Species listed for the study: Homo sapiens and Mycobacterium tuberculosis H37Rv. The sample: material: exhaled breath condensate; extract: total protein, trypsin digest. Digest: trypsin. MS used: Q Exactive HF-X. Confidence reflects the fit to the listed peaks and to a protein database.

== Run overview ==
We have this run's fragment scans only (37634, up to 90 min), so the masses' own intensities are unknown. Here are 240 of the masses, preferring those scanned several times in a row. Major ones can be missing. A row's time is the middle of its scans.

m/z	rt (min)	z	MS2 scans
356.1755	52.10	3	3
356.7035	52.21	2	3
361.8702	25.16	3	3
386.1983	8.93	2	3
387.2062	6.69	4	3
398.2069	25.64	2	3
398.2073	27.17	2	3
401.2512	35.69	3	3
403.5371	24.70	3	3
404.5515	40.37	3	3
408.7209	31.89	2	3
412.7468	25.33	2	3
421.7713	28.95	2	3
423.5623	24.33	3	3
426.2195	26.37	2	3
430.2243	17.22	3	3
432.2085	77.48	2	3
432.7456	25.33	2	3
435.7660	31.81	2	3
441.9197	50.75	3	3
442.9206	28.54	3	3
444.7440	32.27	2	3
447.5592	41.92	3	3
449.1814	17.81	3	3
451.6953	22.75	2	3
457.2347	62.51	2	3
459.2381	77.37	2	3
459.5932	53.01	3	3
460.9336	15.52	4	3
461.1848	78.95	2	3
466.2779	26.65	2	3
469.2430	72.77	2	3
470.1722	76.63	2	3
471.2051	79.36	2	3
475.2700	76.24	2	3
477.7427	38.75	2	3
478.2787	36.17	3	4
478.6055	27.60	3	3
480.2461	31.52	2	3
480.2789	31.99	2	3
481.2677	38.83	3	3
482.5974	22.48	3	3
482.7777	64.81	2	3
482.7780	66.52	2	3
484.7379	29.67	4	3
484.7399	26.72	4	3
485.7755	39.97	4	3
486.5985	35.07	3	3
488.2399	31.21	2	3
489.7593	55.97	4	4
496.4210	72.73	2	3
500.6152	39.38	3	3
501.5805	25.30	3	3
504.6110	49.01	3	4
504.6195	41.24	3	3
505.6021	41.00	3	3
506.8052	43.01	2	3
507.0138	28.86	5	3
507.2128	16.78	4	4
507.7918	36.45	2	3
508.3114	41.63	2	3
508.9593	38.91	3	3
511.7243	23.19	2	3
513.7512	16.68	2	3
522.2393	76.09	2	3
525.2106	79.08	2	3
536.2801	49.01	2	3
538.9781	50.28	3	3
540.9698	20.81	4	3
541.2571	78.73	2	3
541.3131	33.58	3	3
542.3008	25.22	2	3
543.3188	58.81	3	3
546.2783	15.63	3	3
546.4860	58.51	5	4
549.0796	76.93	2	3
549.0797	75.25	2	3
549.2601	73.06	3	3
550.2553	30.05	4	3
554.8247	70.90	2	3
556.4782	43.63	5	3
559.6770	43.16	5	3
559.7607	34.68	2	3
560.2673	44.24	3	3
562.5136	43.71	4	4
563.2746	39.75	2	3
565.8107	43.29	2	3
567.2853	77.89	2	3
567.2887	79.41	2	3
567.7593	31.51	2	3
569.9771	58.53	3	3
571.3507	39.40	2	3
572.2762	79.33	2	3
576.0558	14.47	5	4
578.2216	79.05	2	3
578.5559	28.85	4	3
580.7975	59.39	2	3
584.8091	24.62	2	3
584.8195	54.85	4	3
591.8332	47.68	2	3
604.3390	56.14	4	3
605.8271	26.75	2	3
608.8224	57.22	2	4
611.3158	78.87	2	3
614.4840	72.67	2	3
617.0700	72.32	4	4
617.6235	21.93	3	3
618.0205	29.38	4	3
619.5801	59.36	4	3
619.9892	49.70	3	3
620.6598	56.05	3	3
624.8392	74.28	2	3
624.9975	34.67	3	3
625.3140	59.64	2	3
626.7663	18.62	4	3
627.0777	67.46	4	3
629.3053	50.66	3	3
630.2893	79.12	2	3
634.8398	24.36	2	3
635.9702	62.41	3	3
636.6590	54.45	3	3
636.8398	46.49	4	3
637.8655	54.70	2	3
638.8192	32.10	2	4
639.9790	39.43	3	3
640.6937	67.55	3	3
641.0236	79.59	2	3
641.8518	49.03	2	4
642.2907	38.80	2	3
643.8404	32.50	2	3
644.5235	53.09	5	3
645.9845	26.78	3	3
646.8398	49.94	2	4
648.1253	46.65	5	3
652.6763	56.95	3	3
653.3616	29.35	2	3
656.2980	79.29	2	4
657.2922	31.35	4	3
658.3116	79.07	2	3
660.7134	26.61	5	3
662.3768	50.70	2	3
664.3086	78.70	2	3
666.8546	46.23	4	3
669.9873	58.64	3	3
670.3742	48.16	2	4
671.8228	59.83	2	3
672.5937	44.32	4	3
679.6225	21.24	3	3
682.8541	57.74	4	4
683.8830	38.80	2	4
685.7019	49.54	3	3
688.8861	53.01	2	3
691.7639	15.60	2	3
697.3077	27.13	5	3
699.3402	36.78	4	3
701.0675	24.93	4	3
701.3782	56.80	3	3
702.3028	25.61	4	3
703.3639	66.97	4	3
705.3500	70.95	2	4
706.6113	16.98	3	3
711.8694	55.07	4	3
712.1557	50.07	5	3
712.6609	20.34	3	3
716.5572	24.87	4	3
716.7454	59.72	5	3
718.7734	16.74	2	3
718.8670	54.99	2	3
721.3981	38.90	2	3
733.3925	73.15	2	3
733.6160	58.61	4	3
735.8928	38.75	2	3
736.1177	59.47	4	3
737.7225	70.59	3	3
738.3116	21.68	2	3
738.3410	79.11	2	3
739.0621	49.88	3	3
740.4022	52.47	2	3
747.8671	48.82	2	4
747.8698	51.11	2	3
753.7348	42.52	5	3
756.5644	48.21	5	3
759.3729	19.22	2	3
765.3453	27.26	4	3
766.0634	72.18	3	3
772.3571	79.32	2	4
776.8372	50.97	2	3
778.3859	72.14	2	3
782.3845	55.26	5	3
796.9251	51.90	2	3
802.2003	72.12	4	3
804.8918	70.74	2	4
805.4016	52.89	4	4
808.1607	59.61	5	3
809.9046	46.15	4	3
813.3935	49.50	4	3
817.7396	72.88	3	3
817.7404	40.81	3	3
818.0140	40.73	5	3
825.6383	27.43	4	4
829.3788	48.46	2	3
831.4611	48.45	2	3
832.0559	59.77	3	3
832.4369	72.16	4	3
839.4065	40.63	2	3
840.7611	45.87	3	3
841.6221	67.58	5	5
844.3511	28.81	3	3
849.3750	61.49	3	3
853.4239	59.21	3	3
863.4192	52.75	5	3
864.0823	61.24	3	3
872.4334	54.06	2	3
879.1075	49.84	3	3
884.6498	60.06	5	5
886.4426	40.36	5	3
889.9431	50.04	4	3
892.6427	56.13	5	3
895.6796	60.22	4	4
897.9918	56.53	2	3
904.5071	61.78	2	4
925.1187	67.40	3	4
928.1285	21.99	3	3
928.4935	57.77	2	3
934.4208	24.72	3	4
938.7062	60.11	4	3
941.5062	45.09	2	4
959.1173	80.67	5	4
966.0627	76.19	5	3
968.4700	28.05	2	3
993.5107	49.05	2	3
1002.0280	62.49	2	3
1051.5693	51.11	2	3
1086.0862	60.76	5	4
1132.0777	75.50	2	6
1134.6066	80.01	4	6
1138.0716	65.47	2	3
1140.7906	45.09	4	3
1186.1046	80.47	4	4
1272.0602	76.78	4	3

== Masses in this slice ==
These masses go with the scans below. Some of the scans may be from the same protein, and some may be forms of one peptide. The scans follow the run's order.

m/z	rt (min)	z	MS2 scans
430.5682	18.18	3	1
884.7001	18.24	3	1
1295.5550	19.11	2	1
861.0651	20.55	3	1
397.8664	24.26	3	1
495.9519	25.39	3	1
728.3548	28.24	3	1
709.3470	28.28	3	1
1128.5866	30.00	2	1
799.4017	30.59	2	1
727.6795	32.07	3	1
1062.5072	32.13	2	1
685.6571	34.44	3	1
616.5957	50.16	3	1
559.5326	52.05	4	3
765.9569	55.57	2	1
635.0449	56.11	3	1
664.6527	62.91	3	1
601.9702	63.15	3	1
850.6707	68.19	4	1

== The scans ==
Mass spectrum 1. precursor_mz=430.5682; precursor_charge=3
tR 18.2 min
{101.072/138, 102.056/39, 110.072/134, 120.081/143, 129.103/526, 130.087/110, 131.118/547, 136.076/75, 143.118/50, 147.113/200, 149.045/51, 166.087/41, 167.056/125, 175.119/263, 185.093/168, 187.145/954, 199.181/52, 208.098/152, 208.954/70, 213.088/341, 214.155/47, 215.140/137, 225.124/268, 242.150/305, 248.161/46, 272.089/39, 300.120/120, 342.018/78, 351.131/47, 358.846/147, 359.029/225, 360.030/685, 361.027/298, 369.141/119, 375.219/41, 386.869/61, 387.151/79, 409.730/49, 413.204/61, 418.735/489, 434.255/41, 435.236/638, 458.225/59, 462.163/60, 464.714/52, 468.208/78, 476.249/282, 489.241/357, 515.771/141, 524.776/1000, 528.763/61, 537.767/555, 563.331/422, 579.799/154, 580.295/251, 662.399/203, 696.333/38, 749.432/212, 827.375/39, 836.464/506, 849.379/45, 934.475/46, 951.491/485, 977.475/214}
Proposed peptide: IQPDSSVKPYR
P(correct): 99%
What each peak is:
101.072 → immonium Q
136.076 → immonium Y
175.119 → y(1)
185.093 → internal-PD-CO
213.088 → internal-PD
214.155 → a(2)
225.124 → b(2)-NH3
242.150 → b(2)
300.120 → internal-PDS
375.219 → y(6)++
387.151 → internal-PDSS
409.730 → y(7)-H2O++
418.735 → y(7)++
435.236 → y(3)
476.249 → y(8)++
515.771 → y(9)-H2O++
524.776 → y(9)++
563.331 → y(4)
579.799 → y(10)-H2O++
580.295 → y(10)-NH3++
662.399 → y(5)
749.432 → y(6)
836.464 → y(7)
951.491 → y(8)

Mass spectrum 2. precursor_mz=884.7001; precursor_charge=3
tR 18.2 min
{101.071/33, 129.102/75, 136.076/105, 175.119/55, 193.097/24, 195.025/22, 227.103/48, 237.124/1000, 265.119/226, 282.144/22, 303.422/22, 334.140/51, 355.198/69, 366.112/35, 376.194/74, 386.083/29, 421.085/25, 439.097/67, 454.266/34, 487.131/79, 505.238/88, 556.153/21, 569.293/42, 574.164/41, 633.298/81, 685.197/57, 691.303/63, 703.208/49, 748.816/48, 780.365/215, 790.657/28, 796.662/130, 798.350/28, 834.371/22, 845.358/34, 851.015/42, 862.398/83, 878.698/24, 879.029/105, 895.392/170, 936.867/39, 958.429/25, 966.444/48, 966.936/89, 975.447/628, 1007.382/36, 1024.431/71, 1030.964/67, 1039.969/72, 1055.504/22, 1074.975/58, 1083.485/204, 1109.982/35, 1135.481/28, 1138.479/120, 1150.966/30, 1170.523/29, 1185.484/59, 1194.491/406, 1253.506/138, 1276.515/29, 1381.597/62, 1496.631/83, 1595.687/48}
Proposed peptide: TYC[Cysteinyl]SEPEKVDKDNEDFQESNR
P(correct): 90%
What each peak is:
101.071 → immonium Q
136.076 → immonium Y
175.119 → y(1)
227.103 → internal-EP
237.124 → a(2)
265.119 → b(2)
355.198 → internal-PEK
376.194 → y(3)
386.083 → internal-YC[Cysteinyl]
421.085 → internal-C[Cysteinyl]SE-H2O
439.097 → internal-C[Cysteinyl]SE
454.266 → internal-PEKV
487.131 → b(3)
505.238 → y(4)
556.153 → b(4)-H2O
569.293 → internal-PEKVD
574.164 → b(4)
633.298 → y(5)
685.197 → b(5)-H2O
691.303 → y(11)++
703.208 → b(5)
748.816 → y(12)++
780.365 → y(6)
796.662 → y(19)+++
798.350 → y(13)++
851.015 → y(20)+++
862.398 → y(14)++
878.698 → parent-H2O+++
879.029 → parent-NH3+++
895.392 → y(7)
936.867 → b(15)++
966.444 → y(16)-H2O++
966.936 → y(16)-NH3++
975.447 → y(16)++
1024.431 → y(8)
1030.964 → y(17)-H2O++
1039.969 → y(17)++
1074.975 → y(18)-NH3++
1083.485 → y(18)++
1138.479 → y(9)
1185.484 → y(19)-H2O++
1194.491 → y(19)++
1253.506 → y(10)
1381.597 → y(11)
1496.631 → y(12)
1595.687 → y(13)

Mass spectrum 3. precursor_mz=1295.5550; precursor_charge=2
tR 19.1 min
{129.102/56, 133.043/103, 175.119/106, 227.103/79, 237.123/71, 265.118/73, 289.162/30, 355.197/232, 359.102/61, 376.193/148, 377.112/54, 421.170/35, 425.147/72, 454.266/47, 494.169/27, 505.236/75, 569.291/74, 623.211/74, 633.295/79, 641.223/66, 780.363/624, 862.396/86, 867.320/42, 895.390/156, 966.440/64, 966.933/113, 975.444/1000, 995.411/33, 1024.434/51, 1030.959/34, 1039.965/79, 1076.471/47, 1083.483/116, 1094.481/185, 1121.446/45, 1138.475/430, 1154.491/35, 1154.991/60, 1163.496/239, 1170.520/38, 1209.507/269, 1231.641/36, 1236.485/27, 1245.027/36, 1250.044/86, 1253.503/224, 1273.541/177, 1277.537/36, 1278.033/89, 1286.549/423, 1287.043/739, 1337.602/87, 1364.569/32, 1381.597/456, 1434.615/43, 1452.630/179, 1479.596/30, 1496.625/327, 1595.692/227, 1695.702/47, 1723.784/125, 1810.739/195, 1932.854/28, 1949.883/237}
Compared with scan 2, the neutral mass is about 61.98 Da lighter. The peaks in common include scan 2's y(10), y(11), y(12), y(13), y(14)++, y(16)++, y(17)++ and y(18)++. Moved by the same mass, divided by the ion's charge: that scan's b(3) to 425.147, b(5) to 641.223, y(19)++ to 1163.496.
Proposed peptide: TYC[Carbamidomethyl]SEPEKVDKDNEDFQESNR
P(correct): 99%
What each peak is:
133.043 → immonium C(cam)
175.119 → y(1)
227.103 → internal-EP
237.123 → a(2)
265.118 → b(2)
289.162 → y(2)
355.197 → internal-PEK
359.102 → internal-C[Carbamidomethyl]SE-H2O
376.193 → y(3)
377.112 → internal-C[Carbamidomethyl]SE
425.147 → b(3)
454.266 → internal-PEKV
494.169 → b(4)-H2O
505.236 → y(4)
569.291 → internal-PEKVD
623.211 → b(5)-H2O
633.295 → y(5)
641.223 → b(5)
780.363 → y(6)
862.396 → y(14)++
867.320 → b(7)
895.390 → y(7)
966.440 → y(16)-H2O++
966.933 → y(16)-NH3++
975.444 → y(16)++
995.411 → b(8)
1024.434 → y(8)
1030.959 → y(17)-H2O++
1039.965 → y(17)++
1076.471 → b(9)-H2O
1083.483 → y(18)++
1094.481 → b(9)
1121.446 → y(9)-NH3
1138.475 → y(9)
1154.491 → y(19)-H2O++
1154.991 → y(19)-NH3++
1163.496 → y(19)++
1209.507 → b(10)
1236.485 → y(10)-NH3
1245.027 → y(20)++
1253.503 → y(10)
1286.549 → parent-H2O++
1287.043 → parent-NH3++
1337.602 → b(11)
1364.569 → y(11)-NH3
1381.597 → y(11)
1434.615 → b(12)-H2O
1452.630 → b(12)
1479.596 → y(12)-NH3
1496.625 → y(12)
1595.692 → y(13)
1695.702 → b(14)
1723.784 → y(14)
1810.739 → b(15)
1932.854 → y(16)-NH3
1949.883 → y(16)

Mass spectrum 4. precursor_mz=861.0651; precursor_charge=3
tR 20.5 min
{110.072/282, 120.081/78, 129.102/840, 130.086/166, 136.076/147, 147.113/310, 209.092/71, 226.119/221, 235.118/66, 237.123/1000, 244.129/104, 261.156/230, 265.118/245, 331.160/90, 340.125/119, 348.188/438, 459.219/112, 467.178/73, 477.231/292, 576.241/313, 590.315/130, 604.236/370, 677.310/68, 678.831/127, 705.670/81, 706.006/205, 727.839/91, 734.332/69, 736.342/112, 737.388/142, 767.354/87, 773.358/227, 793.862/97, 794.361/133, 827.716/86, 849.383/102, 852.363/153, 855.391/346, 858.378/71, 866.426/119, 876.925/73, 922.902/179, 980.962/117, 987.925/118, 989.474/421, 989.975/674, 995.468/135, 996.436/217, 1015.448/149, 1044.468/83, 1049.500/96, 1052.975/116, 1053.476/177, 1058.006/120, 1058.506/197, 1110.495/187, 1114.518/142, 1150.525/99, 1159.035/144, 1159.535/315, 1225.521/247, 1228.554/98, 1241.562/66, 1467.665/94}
Proposed peptide: TYSDHPEK[Carbamidomethyl]VNKDDEEFIESNK
P(correct): 65%
Other possibilities: TYSDHPE[Carbamidomethyl]KVNKDDEEFIESNK [5%]; something else [30%]
What each peak is under the best match:
110.072 → immonium H
120.081 → immonium F
129.102 → y(1)-H2O
130.086 → y(1)-NH3
136.076 → immonium Y
147.113 → y(1)
235.118 → internal-HP
237.123 → a(2)
244.129 → y(2)-NH3
261.156 → y(2)
265.118 → b(2)
331.160 → y(3)-NH3
340.125 → internal-SDH
348.188 → y(3)
459.219 → y(4)-H2O
467.178 → b(4)
477.231 → y(4)
576.241 → a(5)
590.315 → y(5)
604.236 → b(5)
677.310 → y(11)++
678.831 → b(11)++
734.332 → y(12)++
736.342 → b(12)++
737.388 → y(6)
793.862 → b(13)++
794.361 → b(13)++ iso1
855.391 → parent-NH3+++
858.378 → b(14)++
866.426 → y(7)
922.902 → b(15)++
980.962 → y(16)-NH3++
987.925 → b(16)-NH3++
989.474 → y(16)++
989.975 → y(16)++ iso1
995.468 → y(8)
996.436 → b(16)++
1015.448 → b(8)
1044.468 → b(17)-NH3++
1049.500 → y(17)-NH3++
1052.975 → b(17)++
1053.476 → b(17)++ iso1
1058.006 → y(17)++
1058.506 → y(17)++ iso1
1110.495 → y(9)
1114.518 → b(9)
1150.525 → y(19)-NH3++
1159.035 → y(19)++
1159.535 → y(19)++ iso1
1225.521 → y(10)
1228.554 → b(10)
1467.665 → y(12)

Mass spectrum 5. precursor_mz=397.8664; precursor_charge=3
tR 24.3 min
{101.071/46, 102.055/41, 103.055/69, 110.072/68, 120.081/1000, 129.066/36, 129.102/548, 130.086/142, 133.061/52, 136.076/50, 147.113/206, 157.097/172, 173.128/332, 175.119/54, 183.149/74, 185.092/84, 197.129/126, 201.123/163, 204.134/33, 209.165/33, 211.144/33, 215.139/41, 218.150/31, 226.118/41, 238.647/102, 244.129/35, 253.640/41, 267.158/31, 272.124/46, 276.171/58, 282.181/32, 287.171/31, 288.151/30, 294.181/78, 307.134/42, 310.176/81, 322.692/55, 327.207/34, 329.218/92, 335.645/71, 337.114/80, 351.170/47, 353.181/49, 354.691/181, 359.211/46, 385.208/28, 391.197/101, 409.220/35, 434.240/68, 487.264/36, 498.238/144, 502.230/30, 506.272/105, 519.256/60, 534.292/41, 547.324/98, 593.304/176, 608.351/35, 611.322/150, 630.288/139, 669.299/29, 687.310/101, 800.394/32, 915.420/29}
Proposed peptide: RC[Carbamidomethyl]QQGGIDTR isolated at M+1
P(correct): 40%
Other possibilities: something else [60%]
What each peak is:
101.071 → immonium Q
175.119 → y(1)
244.129 → y(4)-NH3++
276.171 → y(2)
307.134 → b(5)-NH3++
335.645 → b(6)-NH3++
391.197 → y(3)
487.264 → y(4)-NH3
630.288 → b(5)
669.299 → b(6)-H2O
687.310 → b(6)
800.394 → b(7)
915.420 → b(8)

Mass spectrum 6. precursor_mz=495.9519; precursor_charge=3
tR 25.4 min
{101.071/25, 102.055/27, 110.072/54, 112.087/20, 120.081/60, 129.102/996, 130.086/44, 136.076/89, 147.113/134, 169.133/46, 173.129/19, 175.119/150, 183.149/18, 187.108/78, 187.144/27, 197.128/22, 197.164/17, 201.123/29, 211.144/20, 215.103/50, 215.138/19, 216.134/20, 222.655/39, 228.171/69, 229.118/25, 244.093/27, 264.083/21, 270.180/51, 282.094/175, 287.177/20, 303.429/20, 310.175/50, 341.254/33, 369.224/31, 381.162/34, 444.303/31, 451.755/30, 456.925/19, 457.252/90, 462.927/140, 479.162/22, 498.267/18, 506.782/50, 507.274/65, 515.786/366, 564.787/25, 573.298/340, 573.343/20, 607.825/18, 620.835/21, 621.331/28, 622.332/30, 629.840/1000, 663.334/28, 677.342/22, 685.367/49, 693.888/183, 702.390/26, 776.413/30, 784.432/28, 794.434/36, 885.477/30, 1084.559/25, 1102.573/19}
Proposed peptide: VKIDQTVEELRR
P(correct): 99%
What each peak is:
101.071 → immonium Q
102.055 → immonium E
112.087 → immonium R-NH3
173.129 → internal-TV-CO
175.119 → y(1)
201.123 → internal-TV
211.144 → b(2)-NH3
222.655 → y(3)++
228.171 → b(2)
229.118 → internal-ID
244.093 → internal-DQ
287.177 → y(4)++
341.254 → b(3)
444.303 → y(3)
451.755 → y(7)++
457.252 → b(8)++
462.927 → y(11)+++
506.782 → y(8)-H2O++
507.274 → y(8)-NH3++
515.786 → y(8)++
564.787 → y(9)-NH3++
573.298 → y(9)++
573.343 → y(4)
620.835 → y(10)-H2O++
621.331 → y(10)-NH3++
629.840 → y(10)++
685.367 → y(5)-NH3
693.888 → y(11)++
702.390 → y(5)
784.432 → y(6)-NH3
885.477 → y(7)-NH3

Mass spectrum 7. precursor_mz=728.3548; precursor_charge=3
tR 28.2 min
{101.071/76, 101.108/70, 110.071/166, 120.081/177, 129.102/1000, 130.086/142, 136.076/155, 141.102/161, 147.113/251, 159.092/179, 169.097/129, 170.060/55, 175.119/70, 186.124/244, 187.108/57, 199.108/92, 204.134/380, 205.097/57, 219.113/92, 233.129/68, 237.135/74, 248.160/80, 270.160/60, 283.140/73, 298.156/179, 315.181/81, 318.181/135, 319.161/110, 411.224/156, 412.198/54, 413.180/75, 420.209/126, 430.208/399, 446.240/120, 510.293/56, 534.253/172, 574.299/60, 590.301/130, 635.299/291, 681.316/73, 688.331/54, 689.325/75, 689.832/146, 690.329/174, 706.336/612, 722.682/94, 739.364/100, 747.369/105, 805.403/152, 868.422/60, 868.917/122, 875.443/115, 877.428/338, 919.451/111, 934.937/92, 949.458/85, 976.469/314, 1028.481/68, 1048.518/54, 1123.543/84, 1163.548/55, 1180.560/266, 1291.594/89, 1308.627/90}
Proposed peptide: KWDPYK[Carbamidomethyl]QGFGNVATNTDGK
P(correct): 90%
What each peak is:
101.071 → immonium Q
101.108 → a(1)
120.081 → immonium F
129.102 → y(1)-H2O
130.086 → y(1)-NH3
136.076 → immonium Y
147.113 → y(1)
159.092 → immonium W
186.124 → y(2)-H2O
187.108 → y(2)-NH3
204.134 → y(2)
205.097 → internal-GF
298.156 → b(2)-NH3
315.181 → b(2)
319.161 → y(3)
412.198 → b(3)-H2O
413.180 → b(3)-NH3
420.209 → y(4)
430.208 → b(3)
446.240 → internal-PYK[Carbamidomethyl]
534.253 → y(5)
574.299 → internal-PYK[Carbamidomethyl]Q
635.299 → y(6)
681.316 → b(11)-NH3++
688.331 → y(7)-H2O
689.832 → b(11)++
690.329 → b(5)
706.336 → y(7)
722.682 → parent-NH3+++
739.364 → b(12)++
747.369 → y(14)++
805.403 → y(8)
868.422 → y(16)-H2O++
868.917 → y(16)-NH3++
875.443 → b(6)
877.428 → y(16)++
919.451 → y(9)
934.937 → y(17)++
976.469 → y(10)
1123.543 → y(11)
1180.560 → y(12)
1291.594 → y(13)-NH3
1308.627 → y(13)

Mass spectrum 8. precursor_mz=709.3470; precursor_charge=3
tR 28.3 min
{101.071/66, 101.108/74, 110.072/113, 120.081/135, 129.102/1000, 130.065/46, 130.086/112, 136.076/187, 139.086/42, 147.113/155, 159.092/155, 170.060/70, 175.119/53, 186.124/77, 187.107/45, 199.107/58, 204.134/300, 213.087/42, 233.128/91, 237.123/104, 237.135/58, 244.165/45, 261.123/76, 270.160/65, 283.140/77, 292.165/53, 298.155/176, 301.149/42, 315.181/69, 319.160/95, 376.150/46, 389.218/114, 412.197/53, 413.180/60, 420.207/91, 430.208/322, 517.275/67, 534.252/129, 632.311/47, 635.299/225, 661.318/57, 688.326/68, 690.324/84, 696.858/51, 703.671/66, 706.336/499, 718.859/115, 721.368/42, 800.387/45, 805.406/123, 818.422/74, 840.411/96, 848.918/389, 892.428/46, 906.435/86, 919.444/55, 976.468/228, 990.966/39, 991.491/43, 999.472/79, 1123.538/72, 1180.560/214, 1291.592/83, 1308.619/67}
Compared with scan 7, the neutral mass is about 57.02 Da lighter. Shared peaks include scan 7's y(6), y(7), y(8), y(9), y(10), y(11), y(12) and y(13). Shifted by that mass, divided by the ion's charge: that scan's b(6) to 818.422, b(11)++ to 661.318, y(14)++ to 718.859, y(16)++ to 848.918, y(17)++ to 906.435.
Proposed peptide: KWDPYKQGFGNVATNTDGK
P(correct): 99%
What each peak is:
101.071 → immonium Q
101.108 → a(1)
120.081 → immonium F
129.102 → y(1)-H2O
130.086 → y(1)-NH3
136.076 → immonium Y
147.113 → y(1)
159.092 → immonium W
186.124 → y(2)-H2O
187.107 → y(2)-NH3
204.134 → y(2)
213.087 → internal-DP
233.128 → internal-PY-CO
261.123 → internal-PY
292.165 → internal-YK
298.155 → b(2)-NH3
301.149 → y(3)-H2O
315.181 → b(2)
319.160 → y(3)
376.150 → internal-DPY
389.218 → internal-PYK
412.197 → b(3)-H2O
413.180 → b(3)-NH3
420.207 → y(4)
430.208 → b(3)
517.275 → internal-PYKQ
534.252 → y(5)
635.299 → y(6)
661.318 → b(11)++
688.326 → y(7)-H2O
690.324 → b(5)
703.671 → parent-NH3+++
706.336 → y(7)
718.859 → y(14)++
721.368 → internal-PYKQGF
800.387 → y(15)++
805.406 → y(8)
818.422 → b(6)
840.411 → y(16)-NH3++
848.918 → y(16)++
906.435 → y(17)++
919.444 → y(9)
976.468 → y(10)
990.966 → y(18)-NH3++
999.472 → y(18)++
1123.538 → y(11)
1180.560 → y(12)
1291.592 → y(13)-NH3
1308.619 → y(13)

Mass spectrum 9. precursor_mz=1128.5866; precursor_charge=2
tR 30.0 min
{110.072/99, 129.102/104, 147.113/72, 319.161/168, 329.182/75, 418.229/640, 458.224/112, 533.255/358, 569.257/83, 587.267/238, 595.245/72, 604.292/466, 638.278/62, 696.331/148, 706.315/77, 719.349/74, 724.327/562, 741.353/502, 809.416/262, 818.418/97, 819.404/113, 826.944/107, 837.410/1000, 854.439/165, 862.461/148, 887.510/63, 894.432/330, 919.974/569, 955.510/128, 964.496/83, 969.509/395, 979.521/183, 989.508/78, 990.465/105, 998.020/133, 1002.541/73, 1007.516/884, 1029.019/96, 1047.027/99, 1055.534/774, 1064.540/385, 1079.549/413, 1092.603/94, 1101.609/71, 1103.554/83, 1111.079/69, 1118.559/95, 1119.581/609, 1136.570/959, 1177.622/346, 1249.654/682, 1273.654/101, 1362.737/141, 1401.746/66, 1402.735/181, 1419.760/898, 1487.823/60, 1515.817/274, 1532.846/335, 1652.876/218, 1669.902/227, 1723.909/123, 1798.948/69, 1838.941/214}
Proposed peptide: KAEEEHLGILGPQLHADVGDK
P(correct): 99%
What each peak is:
110.072 → immonium H
129.102 → y(1)-H2O
147.113 → y(1)
319.161 → y(3)
329.182 → b(3)
418.229 → y(4)
458.224 → b(4)
533.255 → y(5)
569.257 → b(5)-H2O
587.267 → b(5)
604.292 → y(6)
696.331 → a(6)
706.315 → b(6)-H2O
724.327 → b(6)
741.353 → y(7)
809.416 → a(7)
819.404 → b(7)-H2O
826.944 → b(15)++
837.410 → b(7)
854.439 → y(8)
862.461 → b(16)++
894.432 → b(8)
919.974 → b(17)++
964.496 → y(18)++
969.509 → b(18)++
979.521 → a(9)
989.508 → b(9)-H2O
998.020 → b(19)++
1007.516 → b(9)
1029.019 → y(19)++
1047.027 → b(20)-NH3++
1055.534 → b(20)++
1064.540 → y(20)++
1079.549 → y(10)
1118.559 → y(11)-H2O
1119.581 → parent-H2O++
1136.570 → y(11)
1177.622 → b(11)
1249.654 → y(12)
1362.737 → y(13)
1401.746 → y(14)-H2O
1402.735 → b(13)
1419.760 → y(14)
1487.823 → a(14)
1515.817 → b(14)
1532.846 → y(15)
1652.876 → b(15)
1669.902 → y(16)
1723.909 → b(16)
1798.948 → y(17)
1838.941 → b(17)

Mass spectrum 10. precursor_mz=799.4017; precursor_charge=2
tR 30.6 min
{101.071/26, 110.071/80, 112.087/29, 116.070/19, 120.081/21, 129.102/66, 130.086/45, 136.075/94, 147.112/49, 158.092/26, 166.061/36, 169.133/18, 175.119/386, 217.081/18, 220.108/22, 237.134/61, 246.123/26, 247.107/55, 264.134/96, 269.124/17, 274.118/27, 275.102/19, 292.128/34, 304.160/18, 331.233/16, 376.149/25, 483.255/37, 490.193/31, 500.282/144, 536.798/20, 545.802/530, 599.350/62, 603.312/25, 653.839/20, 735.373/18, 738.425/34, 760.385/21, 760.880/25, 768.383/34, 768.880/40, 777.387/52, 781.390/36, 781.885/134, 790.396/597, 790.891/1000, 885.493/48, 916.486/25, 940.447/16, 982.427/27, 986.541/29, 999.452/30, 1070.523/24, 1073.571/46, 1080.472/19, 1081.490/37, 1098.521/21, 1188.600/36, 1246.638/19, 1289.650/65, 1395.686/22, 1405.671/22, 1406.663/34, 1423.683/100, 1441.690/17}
Proposed peptide: QYTDSTFRVPVER
P(correct): 99%
What each peak is:
101.071 → a(1)
112.087 → immonium R-NH3
120.081 → immonium F
136.075 → immonium Y
158.092 → y(1)-NH3
175.119 → y(1)
217.081 → internal-TD
264.134 → a(2)
274.118 → b(2)-H2O
275.102 → b(2)-NH3
292.128 → b(2)
304.160 → y(2)
376.149 → b(3)-NH3
483.255 → y(4)-NH3
490.193 → b(4)-H2O
500.282 → y(4)
536.798 → y(9)-H2O++
545.802 → y(9)++
599.350 → y(5)
603.312 → y(10)++
653.839 → y(11)++
735.373 → y(12)++
738.425 → y(6)-NH3
790.396 → parent-H2O++
790.891 → parent-NH3++
885.493 → y(7)-NH3
982.427 → b(8)-NH3
986.541 → y(8)-NH3
999.452 → b(8)
1070.523 → a(9)
1073.571 → y(9)-NH3
1081.490 → b(9)-NH3
1098.521 → b(9)
1188.600 → y(10)-NH3
1289.650 → y(11)-NH3
1395.686 → a(12)
1405.671 → b(12)-H2O
1406.663 → b(12)-NH3
1423.683 → b(12)

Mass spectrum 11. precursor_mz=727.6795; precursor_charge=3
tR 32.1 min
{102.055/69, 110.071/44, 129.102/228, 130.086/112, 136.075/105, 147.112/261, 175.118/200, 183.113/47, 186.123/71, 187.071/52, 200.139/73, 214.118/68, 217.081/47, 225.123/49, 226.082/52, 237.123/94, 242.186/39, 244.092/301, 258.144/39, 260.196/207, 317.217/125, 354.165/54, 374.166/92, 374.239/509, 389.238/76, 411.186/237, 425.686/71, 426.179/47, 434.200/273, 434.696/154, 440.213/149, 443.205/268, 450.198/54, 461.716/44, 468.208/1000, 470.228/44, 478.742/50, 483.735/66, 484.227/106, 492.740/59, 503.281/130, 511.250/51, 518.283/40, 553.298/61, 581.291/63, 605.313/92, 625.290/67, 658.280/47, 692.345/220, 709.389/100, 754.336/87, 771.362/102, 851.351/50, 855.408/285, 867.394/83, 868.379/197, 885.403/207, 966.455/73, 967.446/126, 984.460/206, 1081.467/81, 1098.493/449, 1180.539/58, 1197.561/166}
Proposed peptide: QVK[Carbamidomethyl]DNENVVNEYSSELEK
P(correct): 65%
Other possibilities: QVKD[Carbamidomethyl]NENVVNEYSSELEK [5%]; something else [30%]
What each peak is under the best match:
102.055 → immonium E
129.102 → y(1)-H2O
130.086 → y(1)-NH3
136.075 → immonium Y
147.112 → y(1)
186.123 → internal-NV-CO
200.139 → a(2)
214.118 → internal-NV
217.081 → internal-SE
226.082 → internal-NE-H2O
244.092 → internal-NE
258.144 → y(2)-H2O
389.238 → y(3)
434.200 → b(7)-H2O++
434.696 → b(7)-NH3++
443.205 → b(7)++
483.735 → b(8)-H2O++
484.227 → b(8)-NH3++
492.740 → b(8)++
511.250 → b(4)-NH3
518.283 → y(4)
605.313 → y(5)
625.290 → b(5)-NH3
692.345 → y(6)
754.336 → b(6)-NH3
771.362 → b(6)
855.408 → y(7)
867.394 → b(7)-H2O
868.379 → b(7)-NH3
885.403 → b(7)
966.455 → b(8)-H2O
967.446 → b(8)-NH3
1081.467 → y(9)-NH3
1098.493 → y(9)
1197.561 → y(10)

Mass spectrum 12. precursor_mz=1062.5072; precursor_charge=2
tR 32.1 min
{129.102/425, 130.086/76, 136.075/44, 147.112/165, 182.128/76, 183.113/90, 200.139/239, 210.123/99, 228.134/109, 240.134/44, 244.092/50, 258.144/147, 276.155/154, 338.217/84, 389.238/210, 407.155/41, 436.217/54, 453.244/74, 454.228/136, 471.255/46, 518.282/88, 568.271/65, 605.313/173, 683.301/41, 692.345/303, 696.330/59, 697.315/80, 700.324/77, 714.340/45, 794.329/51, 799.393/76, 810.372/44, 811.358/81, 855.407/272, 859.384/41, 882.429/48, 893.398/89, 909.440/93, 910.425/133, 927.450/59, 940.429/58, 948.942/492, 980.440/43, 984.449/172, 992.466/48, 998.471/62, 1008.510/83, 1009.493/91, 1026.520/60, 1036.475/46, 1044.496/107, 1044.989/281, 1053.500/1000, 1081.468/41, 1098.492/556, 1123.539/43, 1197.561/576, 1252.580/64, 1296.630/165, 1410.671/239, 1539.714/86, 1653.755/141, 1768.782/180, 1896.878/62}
Proposed peptide: QVKDNENVVNEYSSELEK
P(correct): 99%
What each peak is:
129.102 → y(1)-H2O
130.086 → y(1)-NH3
136.075 → immonium Y
147.112 → y(1)
200.139 → a(2)
210.123 → b(2)-H2O
228.134 → b(2)
244.092 → internal-NE
258.144 → y(2)-H2O
276.155 → y(2)
338.217 → b(3)-H2O
389.238 → y(3)
407.155 → internal-NEY
453.244 → b(4)-H2O
454.228 → b(4)-NH3
471.255 → b(4)
518.282 → y(4)
568.271 → b(5)-NH3
605.313 → y(5)
692.345 → y(6)
696.330 → b(6)-H2O
697.315 → b(6)-NH3
714.340 → b(6)
810.372 → b(7)-H2O
811.358 → b(7)-NH3
855.407 → y(7)
859.384 → b(15)-H2O++
909.440 → b(8)-H2O
910.425 → b(8)-NH3
927.450 → b(8)
940.429 → y(16)-NH3++
948.942 → y(16)++
980.440 → b(17)-H2O++
984.449 → y(8)
998.471 → y(17)++
1008.510 → b(9)-H2O
1009.493 → b(9)-NH3
1026.520 → b(9)
1053.500 → parent-H2O++
1081.468 → y(9)-NH3
1098.492 → y(9)
1123.539 → b(10)-NH3
1197.561 → y(10)
1252.580 → b(11)-NH3
1296.630 → y(11)
1410.671 → y(12)
1539.714 → y(13)
1653.755 → y(14)
1768.782 → y(15)
1896.878 → y(16)

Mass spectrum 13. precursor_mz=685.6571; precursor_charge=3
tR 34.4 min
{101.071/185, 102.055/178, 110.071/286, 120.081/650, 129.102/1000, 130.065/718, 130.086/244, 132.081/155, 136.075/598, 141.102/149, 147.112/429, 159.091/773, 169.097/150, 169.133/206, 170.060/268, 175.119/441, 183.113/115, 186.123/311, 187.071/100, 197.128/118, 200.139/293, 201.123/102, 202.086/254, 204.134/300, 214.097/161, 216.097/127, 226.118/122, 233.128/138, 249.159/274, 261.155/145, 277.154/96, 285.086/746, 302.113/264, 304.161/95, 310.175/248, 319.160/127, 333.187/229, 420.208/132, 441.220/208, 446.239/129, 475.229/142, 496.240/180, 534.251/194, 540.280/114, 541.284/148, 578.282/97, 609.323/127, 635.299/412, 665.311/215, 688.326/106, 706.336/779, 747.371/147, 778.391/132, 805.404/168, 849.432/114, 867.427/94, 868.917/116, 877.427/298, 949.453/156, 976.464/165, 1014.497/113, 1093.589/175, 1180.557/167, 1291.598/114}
Against scan 8, this peptide measures about 71.07 Da lighter. The peaks in common include that scan's y(3), y(4), y(5), y(6), y(7), y(8), y(10) and y(12).
Proposed peptide: WDPYK[Carbamidomethyl]QGFGNVATNTDGK
P(correct): 75%
Other possibilities: something else [25%]
What each peak is:
101.071 → immonium Q
120.081 → immonium F
129.102 → y(1)-H2O
130.086 → y(1)-NH3
136.075 → immonium Y
147.112 → y(1)
159.091 → immonium W
186.123 → y(2)-H2O
204.134 → y(2)
302.113 → b(2)
319.160 → y(3)
420.208 → y(4)
446.239 → internal-PYK[Carbamidomethyl]
534.251 → y(5)
635.299 → y(6)
688.326 → y(7)-H2O
706.336 → y(7)
747.371 → y(14)++
778.391 → internal-PYK[Carbamidomethyl]QGF
805.404 → y(8)
877.427 → y(16)++
976.464 → y(10)
1180.557 → y(12)
1291.598 → y(13)-NH3

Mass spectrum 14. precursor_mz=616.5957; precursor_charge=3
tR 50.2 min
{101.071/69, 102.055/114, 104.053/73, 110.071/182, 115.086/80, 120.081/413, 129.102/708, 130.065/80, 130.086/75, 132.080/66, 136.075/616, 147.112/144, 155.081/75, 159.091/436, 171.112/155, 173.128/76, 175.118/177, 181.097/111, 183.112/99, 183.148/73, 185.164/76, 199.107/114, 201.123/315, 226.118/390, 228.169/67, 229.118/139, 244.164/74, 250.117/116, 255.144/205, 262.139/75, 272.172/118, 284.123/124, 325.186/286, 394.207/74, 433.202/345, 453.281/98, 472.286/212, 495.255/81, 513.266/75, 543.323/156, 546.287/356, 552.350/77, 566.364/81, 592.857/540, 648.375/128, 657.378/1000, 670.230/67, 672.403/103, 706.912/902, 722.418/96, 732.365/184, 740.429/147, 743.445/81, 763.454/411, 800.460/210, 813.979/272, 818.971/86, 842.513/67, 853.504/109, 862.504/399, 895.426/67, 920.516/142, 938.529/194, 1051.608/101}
Proposed peptide: NYC[Cysteinyl]GLPGEYWLGNDK
P(correct): 70%
Other possibilities: something else [30%]
What each peak is:
102.055 → immonium E
129.102 → y(1)-H2O
130.086 → y(1)-NH3
136.075 → immonium Y
147.112 → y(1)
159.091 → immonium W
250.117 → a(2)
262.139 → y(2)
433.202 → y(4)
546.287 → y(5)
670.230 → b(5)
732.365 → y(6)
895.426 → y(7)

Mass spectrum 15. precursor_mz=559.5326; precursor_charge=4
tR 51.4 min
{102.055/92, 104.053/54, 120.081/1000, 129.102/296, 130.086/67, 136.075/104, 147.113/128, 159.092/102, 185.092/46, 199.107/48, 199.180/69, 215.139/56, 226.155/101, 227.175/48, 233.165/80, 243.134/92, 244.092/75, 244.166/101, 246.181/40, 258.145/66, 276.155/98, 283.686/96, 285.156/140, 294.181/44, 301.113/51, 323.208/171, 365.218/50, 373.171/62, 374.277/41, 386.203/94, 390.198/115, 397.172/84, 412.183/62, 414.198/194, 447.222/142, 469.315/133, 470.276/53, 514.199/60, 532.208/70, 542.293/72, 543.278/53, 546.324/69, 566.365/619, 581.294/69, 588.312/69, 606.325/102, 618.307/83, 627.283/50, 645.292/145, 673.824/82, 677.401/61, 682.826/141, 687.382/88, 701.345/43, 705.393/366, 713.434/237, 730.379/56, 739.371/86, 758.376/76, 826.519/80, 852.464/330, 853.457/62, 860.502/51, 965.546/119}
Proposed peptide: M[Oxidation]GPTELLIEMEDWKGDKVK
P(correct): 99%
What each peak is:
102.055 → immonium E
104.053 → immonium M
129.102 → y(1)-H2O
130.086 → y(1)-NH3
147.113 → y(1)
159.092 → immonium W
246.181 → y(2)
374.277 → y(3)
514.199 → b(5)-H2O
532.208 → b(5)
546.324 → y(5)
581.294 → b(6)-CH4SO
618.307 → y(10)++
627.283 → b(6)-H2O
645.292 → b(6)
673.824 → y(11)-H2O++
682.826 → y(11)++
730.379 → a(7)
739.371 → y(12)++
758.376 → b(7)
852.464 → y(14)++
853.457 → b(8)-H2O
860.502 → y(7)

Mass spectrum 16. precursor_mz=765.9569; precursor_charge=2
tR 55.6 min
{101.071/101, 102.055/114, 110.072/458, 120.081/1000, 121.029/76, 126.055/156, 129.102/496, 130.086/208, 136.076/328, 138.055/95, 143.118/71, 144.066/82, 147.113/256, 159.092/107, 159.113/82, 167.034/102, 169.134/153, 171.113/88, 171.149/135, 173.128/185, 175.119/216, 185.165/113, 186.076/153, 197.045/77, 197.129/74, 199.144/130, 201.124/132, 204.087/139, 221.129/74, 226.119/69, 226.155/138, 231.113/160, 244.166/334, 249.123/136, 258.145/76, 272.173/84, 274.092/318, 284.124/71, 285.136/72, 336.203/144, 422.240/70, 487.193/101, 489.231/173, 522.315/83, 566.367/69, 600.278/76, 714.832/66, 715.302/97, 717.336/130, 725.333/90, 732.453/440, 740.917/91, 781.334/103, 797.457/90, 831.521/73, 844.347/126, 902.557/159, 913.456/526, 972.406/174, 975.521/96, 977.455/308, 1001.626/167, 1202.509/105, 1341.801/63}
Proposed peptide: VVHFIYIAILSQK
P(correct): 90%
What each peak is:
101.071 → immonium Q
110.072 → immonium H
120.081 → immonium F
129.102 → y(1)-H2O
130.086 → y(1)-NH3
136.076 → immonium Y
147.113 → y(1)
171.149 → a(2)
199.144 → b(2)
258.145 → y(2)-NH3
336.203 → b(3)

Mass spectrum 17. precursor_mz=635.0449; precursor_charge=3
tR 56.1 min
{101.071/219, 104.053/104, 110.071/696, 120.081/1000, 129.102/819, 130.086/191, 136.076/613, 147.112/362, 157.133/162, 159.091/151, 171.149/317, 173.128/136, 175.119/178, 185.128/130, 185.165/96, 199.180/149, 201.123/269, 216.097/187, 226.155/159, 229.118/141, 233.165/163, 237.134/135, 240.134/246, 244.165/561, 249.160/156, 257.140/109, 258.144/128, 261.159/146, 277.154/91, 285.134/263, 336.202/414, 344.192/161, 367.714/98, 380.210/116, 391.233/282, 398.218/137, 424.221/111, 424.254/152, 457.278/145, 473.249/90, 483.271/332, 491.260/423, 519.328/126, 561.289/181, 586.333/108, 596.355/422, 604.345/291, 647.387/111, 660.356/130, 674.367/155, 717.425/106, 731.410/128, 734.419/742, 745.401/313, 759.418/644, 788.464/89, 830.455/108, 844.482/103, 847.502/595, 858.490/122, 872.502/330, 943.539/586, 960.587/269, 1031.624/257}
Proposed peptide: VVHFIYIAILSQKFPK
P(correct): 99%
What each peak is:
101.071 → immonium Q
110.071 → immonium H
120.081 → immonium F
129.102 → y(1)-H2O
130.086 → y(1)-NH3
136.076 → immonium Y
147.112 → y(1)
157.133 → internal-IA-CO
171.149 → a(2)
173.128 → internal-LS-CO
185.128 → internal-IA
201.123 → internal-LS
216.097 → internal-SQ
226.155 → y(2)-H2O
233.165 → internal-FI-CO
237.134 → internal-VH
244.165 → y(2)
249.160 → internal-IY-CO
257.140 → internal-HF-CO
261.159 → internal-FI
277.154 → internal-IY
285.134 → internal-HF
336.202 → b(3)
344.192 → internal-SQK
367.714 → y(6)++
380.210 → b(6)++
391.233 → y(3)
398.218 → internal-HFI
424.221 → internal-FIY
424.254 → y(7)++
457.278 → internal-LSQK
483.271 → b(4)
491.260 → internal-SQKF
519.328 → y(4)
596.355 → b(5)
647.387 → y(5)
734.419 → y(6)
759.418 → b(6)
844.482 → y(14)-NH3++
847.502 → y(7)
872.502 → b(7)
943.539 → b(8)
960.587 → y(8)
1031.624 → y(9)

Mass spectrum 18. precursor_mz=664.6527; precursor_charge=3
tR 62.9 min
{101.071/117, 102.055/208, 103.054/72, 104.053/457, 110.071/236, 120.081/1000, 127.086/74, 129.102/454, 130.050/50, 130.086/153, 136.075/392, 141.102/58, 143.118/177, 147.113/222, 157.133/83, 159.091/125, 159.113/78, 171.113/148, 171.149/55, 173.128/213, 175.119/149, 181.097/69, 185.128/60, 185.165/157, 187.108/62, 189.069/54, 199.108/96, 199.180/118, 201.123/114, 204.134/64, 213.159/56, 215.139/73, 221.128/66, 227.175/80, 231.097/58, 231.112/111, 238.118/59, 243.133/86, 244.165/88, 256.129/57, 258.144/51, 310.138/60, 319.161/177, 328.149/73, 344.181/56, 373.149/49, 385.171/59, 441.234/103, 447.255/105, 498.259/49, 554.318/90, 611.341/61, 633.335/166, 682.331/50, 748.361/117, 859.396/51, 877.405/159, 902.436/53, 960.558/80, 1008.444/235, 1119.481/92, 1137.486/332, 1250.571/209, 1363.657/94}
Proposed peptide: MGPTELLIEMEDWKGDK
P(correct): 99%
What each peak is:
102.055 → immonium E
104.053 → immonium M
129.102 → y(1)-H2O
130.086 → y(1)-NH3
147.113 → y(1)
159.091 → immonium W
189.069 → b(2)
238.118 → internal-GPT-H2O
256.129 → internal-GPT
310.138 → internal-PTE-H2O
319.161 → y(3)
328.149 → internal-PTE
344.181 → internal-TEL
385.171 → internal-GPTE
441.234 → internal-PTEL
447.255 → y(4)
554.318 → internal-PTELL
633.335 → y(5)
682.331 → y(11)++
748.361 → y(6)
859.396 → y(7)-H2O
877.405 → y(7)
902.436 → y(15)++
1008.444 → y(8)
1119.481 → y(9)-H2O
1137.486 → y(9)
1250.571 → y(10)
1363.657 → y(11)

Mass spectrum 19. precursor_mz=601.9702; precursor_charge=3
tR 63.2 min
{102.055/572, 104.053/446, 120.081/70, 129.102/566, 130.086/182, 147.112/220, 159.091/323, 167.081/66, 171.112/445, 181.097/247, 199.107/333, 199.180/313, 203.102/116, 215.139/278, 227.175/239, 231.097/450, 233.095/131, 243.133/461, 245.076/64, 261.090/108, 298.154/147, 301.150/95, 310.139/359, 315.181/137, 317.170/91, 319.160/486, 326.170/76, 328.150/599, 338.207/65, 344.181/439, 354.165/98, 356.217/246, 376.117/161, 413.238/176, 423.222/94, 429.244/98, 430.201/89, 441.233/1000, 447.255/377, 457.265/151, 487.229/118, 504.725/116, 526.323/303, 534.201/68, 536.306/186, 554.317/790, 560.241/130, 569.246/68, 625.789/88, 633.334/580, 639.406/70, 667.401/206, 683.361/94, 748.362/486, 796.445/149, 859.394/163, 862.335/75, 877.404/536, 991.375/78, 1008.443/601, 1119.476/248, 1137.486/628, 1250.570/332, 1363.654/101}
Relative to scan 18, this peptide measures about 188.05 Da lighter. Shared peaks include that scan's y(4), y(5), y(6), y(7), y(8), y(9), y(10) and y(11).
Proposed peptide: PTELLIEMEDWKGDK
P(correct): 90%
What each peak is:
102.055 → immonium E
104.053 → immonium M
129.102 → y(1)-H2O
130.086 → y(1)-NH3
147.112 → y(1)
159.091 → immonium W
171.112 → a(2)
181.097 → b(2)-H2O
199.107 → b(2)
199.180 → internal-LL-CO
203.102 → internal-TE-CO
215.139 → internal-EL-CO
227.175 → internal-LL
231.097 → internal-TE
233.095 → internal-EM-CO
243.133 → internal-EL
245.076 → internal-ED
261.090 → internal-EM
301.150 → y(3)-H2O
310.139 → b(3)-H2O
315.181 → internal-WK
317.170 → y(5)++
319.160 → y(3)
326.170 → internal-TEL-H2O
328.150 → b(3)
338.207 → internal-ELL-H2O
344.181 → internal-TEL
356.217 → internal-ELL
376.117 → internal-MED
413.238 → a(4)
423.222 → b(4)-H2O
429.244 → y(4)-H2O
430.201 → y(7)-H2O++
441.233 → b(4)
447.255 → y(4)
457.265 → internal-TELL
487.229 → internal-DWKG
504.725 → y(8)++
526.323 → a(5)
536.306 → b(5)-H2O
554.317 → b(5)
560.241 → y(9)-H2O++
569.246 → y(9)++
625.789 → y(10)++
633.334 → y(5)
639.406 → a(6)
667.401 → b(6)
748.362 → y(6)
796.445 → b(7)
859.394 → y(7)-H2O
877.404 → y(7)
1008.443 → y(8)
1119.476 → y(9)-H2O
1137.486 → y(9)
1250.570 → y(10)
1363.654 → y(11)

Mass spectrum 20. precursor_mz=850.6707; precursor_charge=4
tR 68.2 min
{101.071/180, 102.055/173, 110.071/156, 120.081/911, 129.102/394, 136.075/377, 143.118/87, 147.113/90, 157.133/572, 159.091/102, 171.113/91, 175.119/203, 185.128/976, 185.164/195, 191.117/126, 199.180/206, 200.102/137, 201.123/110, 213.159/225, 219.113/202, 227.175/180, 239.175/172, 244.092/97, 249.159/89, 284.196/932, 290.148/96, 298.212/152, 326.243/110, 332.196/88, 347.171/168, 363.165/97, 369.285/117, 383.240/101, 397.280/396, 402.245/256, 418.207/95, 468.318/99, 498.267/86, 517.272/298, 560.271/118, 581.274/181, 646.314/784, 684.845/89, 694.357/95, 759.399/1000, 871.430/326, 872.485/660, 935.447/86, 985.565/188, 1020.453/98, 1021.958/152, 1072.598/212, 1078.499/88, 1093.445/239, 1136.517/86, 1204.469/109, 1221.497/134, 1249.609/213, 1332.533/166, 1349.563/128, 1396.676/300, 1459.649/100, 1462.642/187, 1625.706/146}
Proposed peptide: [Gln->pyro-Glu]-QKDVDKEFYLFPTVFDENESLLLEDNIR
P(correct): 90%
What each peak is:
101.071 → immonium Q
102.055 → immonium E
120.081 → immonium F
136.075 → immonium Y
175.119 → y(1)
402.245 → y(3)
517.272 → y(4)
560.271 → internal-PTVFD
646.314 → y(5)
759.399 → y(6)
872.485 → y(7)
985.565 → y(8)
1072.598 → y(9)
1136.517 → b(9)
1249.609 → b(10)
1396.676 → b(11)

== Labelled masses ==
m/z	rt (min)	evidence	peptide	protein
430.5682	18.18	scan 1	IQPDSSVKPYR	FGB
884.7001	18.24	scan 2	TYC[Cysteinyl]SEPEKVDKDNEDFQESNR	CP
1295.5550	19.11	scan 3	TYC[Carbamidomethyl]SEPEKVDKDNEDFQESNR	CP
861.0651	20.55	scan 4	TYSDHPEK[Carbamidomethyl]VNKDDEEFIESNK (uncertain)	CP, if the peptide is right
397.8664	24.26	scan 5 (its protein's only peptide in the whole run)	RC[Carbamidomethyl]QQGGIDTR isolated at M+1 (only a guess)	CUL7 (or a close relative), if the peptide is right (rests on one peptide)
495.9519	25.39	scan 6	VKIDQTVEELRR	APOA4
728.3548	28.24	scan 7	KWDPYK[Carbamidomethyl]QGFGNVATNTDGK	FGB
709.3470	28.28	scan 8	KWDPYKQGFGNVATNTDGK	FGB
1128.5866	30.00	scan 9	KAEEEHLGILGPQLHADVGDK	CP
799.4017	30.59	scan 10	QYTDSTFRVPVER	CP
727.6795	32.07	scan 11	QVK[Carbamidomethyl]DNENVVNEYSSELEK (uncertain)	FGB, if the peptide is right
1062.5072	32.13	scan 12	QVKDNENVVNEYSSELEK	FGB
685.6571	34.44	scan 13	WDPYK[Carbamidomethyl]QGFGNVATNTDGK (uncertain)	FGB, if the peptide is right
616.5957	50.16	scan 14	NYC[Cysteinyl]GLPGEYWLGNDK (uncertain)	FGB, if the peptide is right
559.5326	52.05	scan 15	M[Oxidation]GPTELLIEMEDWKGDKVK	FGB
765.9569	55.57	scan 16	VVHFIYIAILSQK	AFM
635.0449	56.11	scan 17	VVHFIYIAILSQKFPK	AFM
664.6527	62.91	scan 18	MGPTELLIEMEDWKGDK	FGB
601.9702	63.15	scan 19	PTELLIEMEDWKGDK	FGB
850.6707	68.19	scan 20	[Gln->pyro-Glu]-QKDVDKEFYLFPTVFDENESLLLEDNIR	CP

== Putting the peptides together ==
- Scans 1, 7, 8, 12, 15, 18 and 19: 6 peptides of Fibrinogen beta chain (FGB, P02675). These scans cover residues 161-178, 257-267, 295-313 and 335-353 of its 491 residues. Scans 11, 13 and 14 may belong here too.
- Scans 2, 3, 9, 10 and 20: 4 peptides of Ceruloplasmin (CP, P00450). These scans cover residues 238-258, 571-598 and 786-819 of its 1065 residues. Scan 4 may belong here too.
- Scans 16 and 17: 2 peptides of Afamin (AFM, P43652). These scans cover residues 234-249 of its 599 residues.